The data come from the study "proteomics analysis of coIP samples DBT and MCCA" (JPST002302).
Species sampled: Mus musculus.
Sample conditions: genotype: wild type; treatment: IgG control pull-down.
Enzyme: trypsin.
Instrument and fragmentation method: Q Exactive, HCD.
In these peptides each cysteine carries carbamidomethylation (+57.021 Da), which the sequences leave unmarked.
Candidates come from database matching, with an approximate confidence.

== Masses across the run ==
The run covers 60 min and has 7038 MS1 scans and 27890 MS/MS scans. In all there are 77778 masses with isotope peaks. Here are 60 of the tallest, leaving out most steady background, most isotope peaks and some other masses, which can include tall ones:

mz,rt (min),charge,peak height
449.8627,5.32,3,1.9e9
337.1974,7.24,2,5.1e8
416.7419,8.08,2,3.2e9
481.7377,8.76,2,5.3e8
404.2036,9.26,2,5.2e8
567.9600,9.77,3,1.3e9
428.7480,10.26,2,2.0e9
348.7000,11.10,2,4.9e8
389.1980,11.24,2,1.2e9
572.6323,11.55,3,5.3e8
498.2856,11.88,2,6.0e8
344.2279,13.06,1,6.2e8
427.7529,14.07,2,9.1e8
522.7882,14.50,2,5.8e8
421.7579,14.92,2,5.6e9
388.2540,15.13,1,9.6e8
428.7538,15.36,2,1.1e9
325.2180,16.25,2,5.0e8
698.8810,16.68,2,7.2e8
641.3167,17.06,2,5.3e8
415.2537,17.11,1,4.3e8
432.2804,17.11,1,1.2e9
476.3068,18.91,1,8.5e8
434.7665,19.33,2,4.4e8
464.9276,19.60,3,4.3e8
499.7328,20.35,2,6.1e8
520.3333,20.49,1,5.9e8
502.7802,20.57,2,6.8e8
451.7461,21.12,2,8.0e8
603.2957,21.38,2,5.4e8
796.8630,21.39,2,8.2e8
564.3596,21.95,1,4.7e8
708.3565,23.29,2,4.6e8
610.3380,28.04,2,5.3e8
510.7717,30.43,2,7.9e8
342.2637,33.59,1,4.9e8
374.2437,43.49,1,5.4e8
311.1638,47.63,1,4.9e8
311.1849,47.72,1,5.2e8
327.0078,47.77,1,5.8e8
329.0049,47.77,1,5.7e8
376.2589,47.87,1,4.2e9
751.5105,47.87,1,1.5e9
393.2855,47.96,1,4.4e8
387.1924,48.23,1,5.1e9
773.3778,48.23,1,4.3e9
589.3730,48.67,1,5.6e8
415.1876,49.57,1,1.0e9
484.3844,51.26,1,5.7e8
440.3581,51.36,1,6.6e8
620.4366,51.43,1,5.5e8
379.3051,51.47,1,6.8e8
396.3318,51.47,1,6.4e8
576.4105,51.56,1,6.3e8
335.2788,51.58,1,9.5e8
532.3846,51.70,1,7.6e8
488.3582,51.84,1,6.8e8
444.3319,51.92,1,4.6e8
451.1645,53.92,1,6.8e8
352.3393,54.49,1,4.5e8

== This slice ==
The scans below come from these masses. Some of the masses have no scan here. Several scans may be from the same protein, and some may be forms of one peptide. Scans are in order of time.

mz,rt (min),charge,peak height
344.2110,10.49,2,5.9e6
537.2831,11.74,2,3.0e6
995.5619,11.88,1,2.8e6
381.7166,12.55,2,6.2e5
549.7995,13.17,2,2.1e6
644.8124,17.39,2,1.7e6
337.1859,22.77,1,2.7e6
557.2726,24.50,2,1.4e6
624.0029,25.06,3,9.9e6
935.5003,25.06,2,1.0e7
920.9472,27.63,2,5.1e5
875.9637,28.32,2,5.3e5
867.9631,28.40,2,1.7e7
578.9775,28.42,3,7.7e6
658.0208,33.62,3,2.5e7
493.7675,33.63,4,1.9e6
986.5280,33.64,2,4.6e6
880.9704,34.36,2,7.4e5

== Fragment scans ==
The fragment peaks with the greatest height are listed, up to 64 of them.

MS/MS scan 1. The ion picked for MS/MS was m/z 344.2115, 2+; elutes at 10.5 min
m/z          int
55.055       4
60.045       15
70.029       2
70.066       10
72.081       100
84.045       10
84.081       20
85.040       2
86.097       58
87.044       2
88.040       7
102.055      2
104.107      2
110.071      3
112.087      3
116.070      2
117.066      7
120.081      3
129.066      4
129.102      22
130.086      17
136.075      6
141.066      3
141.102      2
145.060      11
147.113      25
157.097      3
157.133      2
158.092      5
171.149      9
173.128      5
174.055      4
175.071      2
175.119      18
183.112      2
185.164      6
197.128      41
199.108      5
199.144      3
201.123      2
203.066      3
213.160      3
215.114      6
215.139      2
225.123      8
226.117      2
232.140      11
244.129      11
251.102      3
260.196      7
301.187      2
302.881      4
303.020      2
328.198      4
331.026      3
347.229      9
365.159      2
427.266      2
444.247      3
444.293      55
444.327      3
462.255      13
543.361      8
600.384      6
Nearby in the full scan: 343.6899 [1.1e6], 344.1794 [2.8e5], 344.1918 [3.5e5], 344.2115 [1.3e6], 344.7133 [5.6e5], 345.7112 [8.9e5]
Candidate peptides:
1. SGVVLGR: 98%
Protein: Epimerase family protein SDR39U1 (Sdr39u1, Q5M8N4)
Annotated peaks:
m/z 175.12: y_1
m/z 232.14: y_2
m/z 444.29: y_4
m/z 543.36: y_5
m/z 600.38: y_6
m/z 145.06: b_2
m/z 244.13: b_3
m/z 158.09: y_1-NH3
m/z 215.11: y_2-NH3
m/z 328.20: y_3-NH3
m/z 427.27: y_4-NH3
m/z 226.12: b_3-H2O
m/z 60.05: a_1
m/z 117.07: a_2
m/z 129.10: int GV-CO
m/z 157.10: int GV
m/z 171.15: int VV-CO
m/z 185.16: int VL-CO
m/z 199.14: int VV
m/z 213.16: int VL
m/z 72.08: imm. V
m/z 86.10: imm. L/I
m/z 112.09: imm. R-NH3

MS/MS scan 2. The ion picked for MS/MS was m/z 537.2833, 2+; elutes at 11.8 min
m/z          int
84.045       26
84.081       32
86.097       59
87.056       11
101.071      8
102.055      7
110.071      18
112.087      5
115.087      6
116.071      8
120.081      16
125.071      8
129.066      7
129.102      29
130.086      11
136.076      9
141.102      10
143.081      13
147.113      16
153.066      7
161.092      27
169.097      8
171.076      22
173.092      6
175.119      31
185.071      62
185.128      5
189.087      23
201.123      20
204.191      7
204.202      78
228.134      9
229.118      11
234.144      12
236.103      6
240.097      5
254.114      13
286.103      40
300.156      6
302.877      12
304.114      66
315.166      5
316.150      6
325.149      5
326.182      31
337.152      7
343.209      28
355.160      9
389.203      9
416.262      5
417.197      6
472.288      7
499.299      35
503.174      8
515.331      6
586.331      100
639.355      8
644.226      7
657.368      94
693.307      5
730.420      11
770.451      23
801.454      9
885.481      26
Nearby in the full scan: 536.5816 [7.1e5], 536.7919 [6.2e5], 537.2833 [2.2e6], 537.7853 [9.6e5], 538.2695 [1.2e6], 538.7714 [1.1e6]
Candidate peptides:
1. TSN(+0.98)LASGVPAR: 99%
Protein: Anti-VIPase light chain variable region (Q8K1F2)
Annotated peaks:
m/z 175.12: y_1
m/z 343.21: y_3
m/z 499.30: y_5
m/z 586.33: y_6
m/z 657.37: y_7
m/z 770.45: y_8
m/z 885.48: y_9
m/z 189.09: b_2
m/z 304.11: b_3
m/z 417.20: b_4
m/z 326.18: y_3-NH3
m/z 639.36: y_7-H2O
m/z 171.08: b_2-H2O
m/z 286.10: b_3-H2O
m/z 161.09: a_2
m/z 389.20: a_4
m/z 141.10: int PA-CO
m/z 169.10: int PA
m/z 185.13: int LA
m/z 201.12: int N(+0.98)L-CO
m/z 229.12: int N(+0.98)L
m/z 300.16: int N(+0.98)LA
m/z 315.17: int ASGV
m/z 316.15: int SN(+0.98)L
m/z 86.10: imm. L/I
m/z 112.09: imm. R-NH3

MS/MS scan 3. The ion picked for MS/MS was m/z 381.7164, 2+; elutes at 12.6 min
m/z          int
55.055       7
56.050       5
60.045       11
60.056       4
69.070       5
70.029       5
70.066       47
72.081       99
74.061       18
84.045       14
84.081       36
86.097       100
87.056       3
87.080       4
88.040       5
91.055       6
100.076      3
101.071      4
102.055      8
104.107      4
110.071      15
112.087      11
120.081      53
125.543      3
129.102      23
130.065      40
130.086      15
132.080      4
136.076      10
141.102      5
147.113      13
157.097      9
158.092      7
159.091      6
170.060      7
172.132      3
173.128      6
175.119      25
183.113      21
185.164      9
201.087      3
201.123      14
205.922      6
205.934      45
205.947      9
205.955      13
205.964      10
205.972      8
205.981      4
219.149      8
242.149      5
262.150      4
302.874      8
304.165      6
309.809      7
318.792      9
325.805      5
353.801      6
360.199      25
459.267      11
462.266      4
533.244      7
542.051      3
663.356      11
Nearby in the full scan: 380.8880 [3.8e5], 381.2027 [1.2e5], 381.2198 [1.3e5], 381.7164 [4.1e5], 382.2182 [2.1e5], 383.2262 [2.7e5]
Candidate peptides:
1. VGFVGAGR: 70%
2. something unlisted: 30%
Protein: Pyrroline-5-carboxylate reductase 3 (Pycr3, Q9DCC4), if the peptide is right
Annotated peaks:
m/z 175.12: y_1
m/z 360.20: y_4
m/z 459.27: y_5
m/z 663.36: y_7
m/z 157.10: b_2
m/z 304.17: b_3
m/z 158.09: y_1-NH3
m/z 129.10: a_2
m/z 72.08: imm. V
m/z 112.09: imm. R-NH3
m/z 120.08: imm. F

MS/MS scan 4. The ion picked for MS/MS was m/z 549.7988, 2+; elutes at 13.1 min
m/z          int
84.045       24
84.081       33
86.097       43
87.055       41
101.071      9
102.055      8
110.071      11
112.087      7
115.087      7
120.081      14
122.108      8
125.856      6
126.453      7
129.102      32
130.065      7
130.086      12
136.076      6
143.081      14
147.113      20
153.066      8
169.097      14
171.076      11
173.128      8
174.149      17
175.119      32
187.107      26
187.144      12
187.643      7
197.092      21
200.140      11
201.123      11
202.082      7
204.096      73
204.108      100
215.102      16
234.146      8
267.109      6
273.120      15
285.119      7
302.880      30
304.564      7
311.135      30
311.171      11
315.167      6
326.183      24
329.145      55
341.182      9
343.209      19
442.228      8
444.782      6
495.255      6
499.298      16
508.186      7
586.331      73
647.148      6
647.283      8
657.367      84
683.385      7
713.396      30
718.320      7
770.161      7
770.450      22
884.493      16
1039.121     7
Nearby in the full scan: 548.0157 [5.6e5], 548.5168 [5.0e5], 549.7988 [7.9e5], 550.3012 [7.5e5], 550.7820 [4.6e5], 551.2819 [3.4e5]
Compared with scan 2, the neutral mass is about 25.03 Da heavier. Shared peaks include that scan's y_1, y_3, y_5, y_6, y_7 and y_8. Moved by the same mass: that scan's b_3 to 329.15, b_4 to 442.23.
Candidate peptides:
1. (+26.02)-TSNLASGVPAR: 80%
2. something unlisted: 20%
Protein: Anti-VIPase light chain variable region (Q8K1F2), if the peptide is right
Annotated peaks:
m/z 175.12: y_1
m/z 343.21: y_3
m/z 499.30: y_5
m/z 586.33: y_6
m/z 657.37: y_7
m/z 770.45: y_8
m/z 884.49: y_9
m/z 215.10: b_2
m/z 329.15: b_3
m/z 442.23: b_4
m/z 326.18: y_3-NH3
m/z 197.09: b_2-H2O
m/z 311.14: b_3-H2O
m/z 495.26: b_5-H2O
m/z 187.11: a_2
m/z 169.10: int PA
m/z 202.08: int SN
m/z 315.17: int SNL
m/z 341.18: int SGVP
m/z 86.10: imm. L/I
m/z 87.06: imm. N
m/z 112.09: imm. R-NH3

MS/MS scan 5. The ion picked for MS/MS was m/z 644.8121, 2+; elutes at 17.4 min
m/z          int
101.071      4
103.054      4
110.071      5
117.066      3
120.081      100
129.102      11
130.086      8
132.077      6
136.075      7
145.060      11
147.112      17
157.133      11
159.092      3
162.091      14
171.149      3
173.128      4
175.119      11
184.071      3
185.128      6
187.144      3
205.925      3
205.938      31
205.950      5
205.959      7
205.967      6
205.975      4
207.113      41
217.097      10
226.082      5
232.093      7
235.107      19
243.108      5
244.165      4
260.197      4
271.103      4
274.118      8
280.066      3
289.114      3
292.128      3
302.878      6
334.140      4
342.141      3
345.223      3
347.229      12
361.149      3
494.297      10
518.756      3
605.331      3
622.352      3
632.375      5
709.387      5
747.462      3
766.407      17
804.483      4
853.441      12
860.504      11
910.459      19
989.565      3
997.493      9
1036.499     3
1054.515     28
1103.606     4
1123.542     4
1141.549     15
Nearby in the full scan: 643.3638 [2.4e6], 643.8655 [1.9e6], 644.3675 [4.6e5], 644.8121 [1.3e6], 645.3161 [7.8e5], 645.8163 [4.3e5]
Candidate peptides:
1. FSGSGSGSQFSLK: 75%
2. something unlisted: 25%
Annotated peaks:
m/z 147.11: y_1
m/z 260.20: y_2
m/z 347.23: y_3
m/z 494.30: y_4
m/z 622.35: y_5
m/z 709.39: y_6
m/z 766.41: y_7
m/z 853.44: y_8
m/z 910.46: y_9
m/z 997.49: y_10
m/z 1054.52: y_11
m/z 1141.55: y_12
m/z 235.11: b_2
m/z 292.13: b_3
m/z 129.10: y_1-H2O
m/z 130.09: y_1-NH3
m/z 605.33: y_5-NH3
m/z 1036.50: y_11-H2O
m/z 518.76: y_11-H2O(2+)
m/z 1123.54: y_12-H2O
m/z 217.10: b_2-H2O
m/z 274.12: b_3-H2O
m/z 361.15: b_4-H2O
m/z 207.11: a_2
m/z 117.07: int SG-CO
m/z 145.06: int SG
m/z 232.09: int SGS
m/z 289.11: int SGSG
m/z 101.07: imm. Q
m/z 120.08: imm. F

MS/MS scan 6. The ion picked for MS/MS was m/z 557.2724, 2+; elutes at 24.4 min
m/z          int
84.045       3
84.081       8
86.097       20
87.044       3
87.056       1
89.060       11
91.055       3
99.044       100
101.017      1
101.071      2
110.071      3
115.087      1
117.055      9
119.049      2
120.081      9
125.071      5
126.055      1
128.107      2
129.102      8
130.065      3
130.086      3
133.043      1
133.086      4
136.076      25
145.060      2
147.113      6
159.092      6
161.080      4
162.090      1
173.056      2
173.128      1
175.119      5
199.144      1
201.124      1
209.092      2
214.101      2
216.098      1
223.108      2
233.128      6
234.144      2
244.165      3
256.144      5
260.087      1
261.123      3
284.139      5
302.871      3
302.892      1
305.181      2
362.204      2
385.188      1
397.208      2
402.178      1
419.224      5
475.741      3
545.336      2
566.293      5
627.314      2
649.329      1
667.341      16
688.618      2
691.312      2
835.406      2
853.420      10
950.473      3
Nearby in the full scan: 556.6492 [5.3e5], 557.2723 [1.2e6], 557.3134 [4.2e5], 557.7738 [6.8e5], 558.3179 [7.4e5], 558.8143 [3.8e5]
Candidate peptides:
1. YPWTFGGGTK: 99%
Protein: Anti-MOG Z12 variable light chain (Igkv4-70, Q8VDD0)
Annotated peaks:
m/z 147.11: y_1
m/z 305.18: y_3
m/z 362.20: y_4
m/z 419.22: y_5
m/z 566.29: y_6
m/z 667.34: y_7
m/z 853.42: y_8
m/z 950.47: y_9
m/z 475.74: y_9(2+)
m/z 261.12: b_2
m/z 129.10: y_1-H2O
m/z 130.09: y_1-NH3
m/z 649.33: y_7-H2O
m/z 835.41: y_8-H2O
m/z 233.13: a_2
m/z 216.10: int GGT
m/z 385.19: int PWT
m/z 84.08: imm. K-NH3
m/z 120.08: imm. F
m/z 136.08: imm. Y
m/z 159.09: imm. W

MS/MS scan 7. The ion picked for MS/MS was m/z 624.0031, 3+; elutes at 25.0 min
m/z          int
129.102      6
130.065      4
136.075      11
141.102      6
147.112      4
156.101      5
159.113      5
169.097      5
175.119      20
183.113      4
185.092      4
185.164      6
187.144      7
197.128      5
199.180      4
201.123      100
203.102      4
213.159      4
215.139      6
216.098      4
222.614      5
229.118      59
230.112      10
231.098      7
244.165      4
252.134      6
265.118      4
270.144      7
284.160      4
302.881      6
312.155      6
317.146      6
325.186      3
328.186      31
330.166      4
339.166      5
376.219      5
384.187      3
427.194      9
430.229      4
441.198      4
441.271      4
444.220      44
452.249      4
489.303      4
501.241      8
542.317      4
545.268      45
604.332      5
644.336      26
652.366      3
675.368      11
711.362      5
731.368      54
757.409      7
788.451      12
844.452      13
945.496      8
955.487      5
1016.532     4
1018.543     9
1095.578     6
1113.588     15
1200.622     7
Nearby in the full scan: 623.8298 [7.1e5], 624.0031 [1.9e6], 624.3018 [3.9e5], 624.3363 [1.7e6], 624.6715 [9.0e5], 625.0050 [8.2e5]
Candidate peptides:
1. DIVLTQSPATLSVTPGDR: 99%
Protein: Immunoglobulin kappa chain variable 5-45 (Igkv5-45, A0A0B4J1J1)
Annotated peaks:
m/z 175.12: y_1
m/z 444.22: y_4
m/z 222.61: y_4(2+)
m/z 545.27: y_5
m/z 644.34: y_6
m/z 731.37: y_7
m/z 844.45: y_8
m/z 945.50: y_9
m/z 1016.53: y_10
m/z 1113.59: y_11
m/z 1200.62: y_12
m/z 229.12: b_2
m/z 328.19: b_3
m/z 441.27: b_4
m/z 542.32: b_5
m/z 757.41: b_7
m/z 427.19: y_4-NH3
m/z 1095.58: y_11-H2O
m/z 652.37: b_6-H2O
m/z 201.12: a_2
m/z 141.10: int PA-CO
m/z 169.10: int PA
m/z 185.09: int SP
m/z 185.16: int IV-CO
m/z 187.14: int LT-CO
m/z 197.13: int LT-H2O
m/z 213.16: int IV
m/z 215.14: int LT
m/z 216.10: int QS
m/z 230.11: int TQ
m/z 252.13: int PAT-H2O
m/z 270.14: int PAT
m/z 317.15: int TQS
m/z 384.19: int QSPA
m/z 430.23: int LTQS

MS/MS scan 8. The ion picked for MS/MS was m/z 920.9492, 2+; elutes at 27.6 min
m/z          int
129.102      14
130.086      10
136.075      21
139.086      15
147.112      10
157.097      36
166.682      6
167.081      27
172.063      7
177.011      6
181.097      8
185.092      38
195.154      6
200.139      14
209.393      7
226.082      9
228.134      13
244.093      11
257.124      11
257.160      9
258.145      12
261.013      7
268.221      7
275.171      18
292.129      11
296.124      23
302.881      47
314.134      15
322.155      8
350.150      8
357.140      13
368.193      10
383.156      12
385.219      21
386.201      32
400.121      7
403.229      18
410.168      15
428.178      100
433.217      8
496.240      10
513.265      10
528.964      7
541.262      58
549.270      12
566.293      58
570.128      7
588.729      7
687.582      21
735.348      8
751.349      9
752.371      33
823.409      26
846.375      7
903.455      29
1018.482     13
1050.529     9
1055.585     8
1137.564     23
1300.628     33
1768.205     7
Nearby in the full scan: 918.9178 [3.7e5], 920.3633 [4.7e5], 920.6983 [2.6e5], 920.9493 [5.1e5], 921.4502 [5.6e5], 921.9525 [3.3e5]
Candidate peptides:
1. (+26.02)-ASENIYSNLAWYQQK: 90%
Protein: Igk protein (Igk, I6L958)
Annotated peaks:
m/z 147.11: y_1
m/z 275.17: y_2
m/z 403.23: y_3
m/z 566.29: y_4
m/z 752.37: y_5
m/z 823.41: y_6
m/z 1050.53: y_8
m/z 1137.56: y_9
m/z 1300.63: y_10
m/z 185.09: b_2
m/z 314.13: b_3
m/z 428.18: b_4
m/z 541.26: b_5
m/z 1018.48: b_9
m/z 129.10: y_1-H2O
m/z 130.09: y_1-NH3
m/z 257.16: y_2-H2O
m/z 258.15: y_2-NH3
m/z 385.22: y_3-H2O
m/z 386.20: y_3-NH3
m/z 549.27: y_4-NH3
m/z 735.35: y_5-NH3
m/z 167.08: b_2-H2O
m/z 296.12: b_3-H2O
m/z 410.17: b_4-H2O
m/z 157.10: a_2
m/z 513.27: a_5
m/z 200.14: int NI-CO
m/z 226.08: int EN-H2O
m/z 228.13: int NI
m/z 244.09: int EN
m/z 257.12: int QQ
m/z 292.13: int YQ
m/z 322.16: int WY-CO
m/z 350.15: int WY
m/z 136.08: imm. Y

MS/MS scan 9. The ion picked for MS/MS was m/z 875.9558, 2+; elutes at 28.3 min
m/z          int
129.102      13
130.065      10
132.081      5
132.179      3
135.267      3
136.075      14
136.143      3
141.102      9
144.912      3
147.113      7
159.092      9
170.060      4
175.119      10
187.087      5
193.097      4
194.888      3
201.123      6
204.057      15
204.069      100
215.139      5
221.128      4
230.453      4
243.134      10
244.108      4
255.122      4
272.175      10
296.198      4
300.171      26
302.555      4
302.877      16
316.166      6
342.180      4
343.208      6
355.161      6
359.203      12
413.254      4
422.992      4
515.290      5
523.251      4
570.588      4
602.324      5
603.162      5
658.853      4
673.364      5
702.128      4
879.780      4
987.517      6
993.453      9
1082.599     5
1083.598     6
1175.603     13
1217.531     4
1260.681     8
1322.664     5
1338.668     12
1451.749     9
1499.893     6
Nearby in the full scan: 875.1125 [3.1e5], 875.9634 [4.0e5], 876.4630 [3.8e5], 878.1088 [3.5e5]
Candidate peptides:
1. LWIYSTSNLASGVP(+15.99)AR: 70%
2. something unlisted: 30%
Protein: Anti-VIPase light chain variable region (Q8K1F2), if the peptide is right
Annotated peaks:
m/z 175.12: y_1
m/z 359.20: y_3
m/z 515.29: y_5
m/z 602.32: y_6
m/z 673.36: y_7
m/z 987.52: y_10
m/z 1175.60: y_12
m/z 1338.67: y_13
m/z 1451.75: y_14
m/z 300.17: b_2
m/z 413.25: b_3
m/z 342.18: y_3-NH3
m/z 272.18: a_2
m/z 136.08: imm. Y
m/z 159.09: imm. W

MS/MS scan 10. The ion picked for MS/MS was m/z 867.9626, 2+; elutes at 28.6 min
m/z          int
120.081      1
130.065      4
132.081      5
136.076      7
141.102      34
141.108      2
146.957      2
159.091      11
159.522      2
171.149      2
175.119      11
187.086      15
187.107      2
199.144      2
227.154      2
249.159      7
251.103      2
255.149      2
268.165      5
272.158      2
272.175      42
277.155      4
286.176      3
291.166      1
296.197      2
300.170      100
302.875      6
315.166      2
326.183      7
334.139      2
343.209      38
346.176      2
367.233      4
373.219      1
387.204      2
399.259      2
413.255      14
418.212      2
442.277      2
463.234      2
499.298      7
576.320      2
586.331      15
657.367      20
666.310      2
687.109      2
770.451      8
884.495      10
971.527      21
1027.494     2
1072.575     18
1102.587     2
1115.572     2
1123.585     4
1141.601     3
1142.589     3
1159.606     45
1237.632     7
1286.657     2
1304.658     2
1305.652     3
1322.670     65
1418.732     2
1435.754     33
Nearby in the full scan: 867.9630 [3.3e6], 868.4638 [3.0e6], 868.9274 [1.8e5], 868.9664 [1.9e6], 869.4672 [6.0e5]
Compared with scan 2, the neutral mass is about 661.36 Da heavier. The peaks in common include that scan's y_1, y_3, y_5, y_6, y_7 and y_8.
Candidate peptides:
1. LWIYSTSNLASGVPAR: 99%
Protein: Anti-VIPase light chain variable region (Q8K1F2)
Annotated peaks:
m/z 175.12: y_1
m/z 343.21: y_3
m/z 442.28: y_4
m/z 499.30: y_5
m/z 586.33: y_6
m/z 657.37: y_7
m/z 770.45: y_8
m/z 884.50: y_9
m/z 971.53: y_10
m/z 1072.58: y_11
m/z 1159.61: y_12
m/z 1322.67: y_13
m/z 1435.75: y_14
m/z 300.17: b_2
m/z 413.26: b_3
m/z 576.32: b_4
m/z 326.18: y_3-NH3
m/z 1141.60: y_12-H2O
m/z 1142.59: y_12-NH3
m/z 1304.66: y_13-H2O
m/z 1305.65: y_13-NH3
m/z 1418.73: y_14-NH3
m/z 272.18: a_2
m/z 249.16: int IY-CO
m/z 251.10: int YS
m/z 268.17: int VPA
m/z 272.16: int LAS
m/z 277.16: int IY
m/z 315.17: int SNL
m/z 463.23: int WIY
m/z 136.08: imm. Y
m/z 159.09: imm. W

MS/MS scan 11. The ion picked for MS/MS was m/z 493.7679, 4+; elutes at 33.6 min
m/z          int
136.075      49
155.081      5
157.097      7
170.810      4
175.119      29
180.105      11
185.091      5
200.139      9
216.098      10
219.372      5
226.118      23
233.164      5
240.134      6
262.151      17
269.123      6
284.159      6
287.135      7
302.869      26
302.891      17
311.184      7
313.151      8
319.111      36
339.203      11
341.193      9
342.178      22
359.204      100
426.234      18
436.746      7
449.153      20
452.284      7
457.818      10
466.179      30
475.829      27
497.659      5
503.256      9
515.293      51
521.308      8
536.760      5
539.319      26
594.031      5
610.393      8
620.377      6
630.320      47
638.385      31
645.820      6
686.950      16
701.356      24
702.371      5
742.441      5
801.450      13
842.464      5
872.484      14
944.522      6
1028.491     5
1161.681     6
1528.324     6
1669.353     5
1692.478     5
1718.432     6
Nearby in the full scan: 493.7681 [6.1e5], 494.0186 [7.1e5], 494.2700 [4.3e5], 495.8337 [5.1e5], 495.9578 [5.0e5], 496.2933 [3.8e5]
Candidate peptides:
1. SPQLLVYAATNLADGVPSR: 99%
Protein: Igk protein (Igk, I6L958)
Annotated peaks:
m/z 175.12: y_1
m/z 262.15: y_2
m/z 359.20: y_3
m/z 180.11: y_3(2+)
m/z 515.29: y_5
m/z 630.32: y_6
m/z 701.36: y_7
m/z 185.09: b_2
m/z 313.15: b_3
m/z 426.23: b_4
m/z 539.32: b_5
m/z 638.39: b_6
m/z 801.45: b_7
m/z 872.48: b_8
m/z 341.19: y_3-H2O
m/z 342.18: y_3-NH3
m/z 521.31: b_5-H2O
m/z 620.38: b_6-H2O
m/z 157.10: a_2
m/z 610.39: a_6
m/z 216.10: int TN
m/z 226.12: int PQ
m/z 269.12: int ATN-H2O
m/z 284.16: int VPS
m/z 287.14: int ATN
m/z 339.20: int PQL
m/z 452.28: int PQLL
m/z 136.08: imm. Y

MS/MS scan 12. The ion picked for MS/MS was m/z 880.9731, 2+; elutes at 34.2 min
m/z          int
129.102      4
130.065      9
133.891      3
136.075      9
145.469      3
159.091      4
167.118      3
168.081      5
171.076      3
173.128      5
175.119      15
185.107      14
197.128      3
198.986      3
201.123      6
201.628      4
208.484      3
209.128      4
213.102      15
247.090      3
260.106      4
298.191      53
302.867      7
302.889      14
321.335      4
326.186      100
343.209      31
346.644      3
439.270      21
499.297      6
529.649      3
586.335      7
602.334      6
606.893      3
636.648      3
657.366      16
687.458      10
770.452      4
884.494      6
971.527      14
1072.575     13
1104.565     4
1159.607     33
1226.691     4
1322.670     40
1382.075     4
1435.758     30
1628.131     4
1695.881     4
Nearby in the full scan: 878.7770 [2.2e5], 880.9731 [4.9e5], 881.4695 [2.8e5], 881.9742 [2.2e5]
Compared with scan 10, the neutral mass is about 26.02 Da heavier. The peaks in common include scan 10's y_7, y_8, y_9, y_10, y_11, y_12, y_13 and y_14. Shifted by that mass: scan 10's b_2 to 326.19, b_3 to 439.27, b_4 to 602.33.
Candidate peptides:
1. (+26.02)-LWIYSTSNLASGVPAR: 80%
2. something unlisted: 20%
Protein: Anti-VIPase light chain variable region (Q8K1F2), if the peptide is right
Annotated peaks:
m/z 175.12: y_1
m/z 343.21: y_3
m/z 499.30: y_5
m/z 586.34: y_6
m/z 657.37: y_7
m/z 770.45: y_8
m/z 884.49: y_9
m/z 971.53: y_10
m/z 1072.58: y_11
m/z 1159.61: y_12
m/z 1322.67: y_13
m/z 1435.76: y_14
m/z 326.19: b_2
m/z 439.27: b_3
m/z 602.33: b_4
m/z 1104.57: b_9
m/z 298.19: a_2
m/z 197.13: int VP
m/z 136.08: imm. Y
m/z 159.09: imm. W

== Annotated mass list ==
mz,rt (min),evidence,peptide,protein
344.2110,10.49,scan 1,SGVVLGR,Sdr39u1
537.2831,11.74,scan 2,TSN(+0.98)LASGVPAR,Anti-VIPase light chain variable region (Q8K1F2)
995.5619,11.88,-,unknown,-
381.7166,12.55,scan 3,VGFVGAGR (uncertain),"Pycr3, if the peptide is right"
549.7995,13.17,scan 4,(+26.02)-TSNLASGVPAR (uncertain),"Anti-VIPase light chain variable region (Q8K1F2), if the peptide is right"
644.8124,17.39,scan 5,FSGSGSGSQFSLK (uncertain),-
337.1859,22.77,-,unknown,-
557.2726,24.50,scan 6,YPWTFGGGTK,Igkv4-70
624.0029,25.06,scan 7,DIVLTQSPATLSVTPGDR,Igkv5-45
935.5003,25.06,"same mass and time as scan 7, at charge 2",DIVLTQSPATLSVTPGDR,Igkv5-45
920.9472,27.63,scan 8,(+26.02)-ASENIYSNLAWYQQK,Igk
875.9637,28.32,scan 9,LWIYSTSNLASGVP(+15.99)AR (uncertain),"Anti-VIPase light chain variable region (Q8K1F2), if the peptide is right"
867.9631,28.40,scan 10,LWIYSTSNLASGVPAR,Anti-VIPase light chain variable region (Q8K1F2)
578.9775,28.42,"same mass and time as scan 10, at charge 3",LWIYSTSNLASGVPAR,Anti-VIPase light chain variable region (Q8K1F2)
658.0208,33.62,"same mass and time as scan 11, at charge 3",SPQLLVYAATNLADGVPSR,Igk
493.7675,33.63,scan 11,SPQLLVYAATNLADGVPSR,Igk
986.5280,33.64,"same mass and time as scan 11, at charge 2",SPQLLVYAATNLADGVPSR,Igk
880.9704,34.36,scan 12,(+26.02)-LWIYSTSNLASGVPAR (uncertain),"Anti-VIPase light chain variable region (Q8K1F2), if the peptide is right"

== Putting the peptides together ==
- Scans 2 and 10: 2 peptides of Anti-VIPase light chain variable region (Q8K1F2). These scans cover residues 45-60 of its 112 residues. Scans 4, 9 and 12 may belong here too.
- Scans 8 and 11: 2 peptides of Igk protein (Igk, I6L958). These scans cover residues 45-59 and 63-81 of its 234 residues.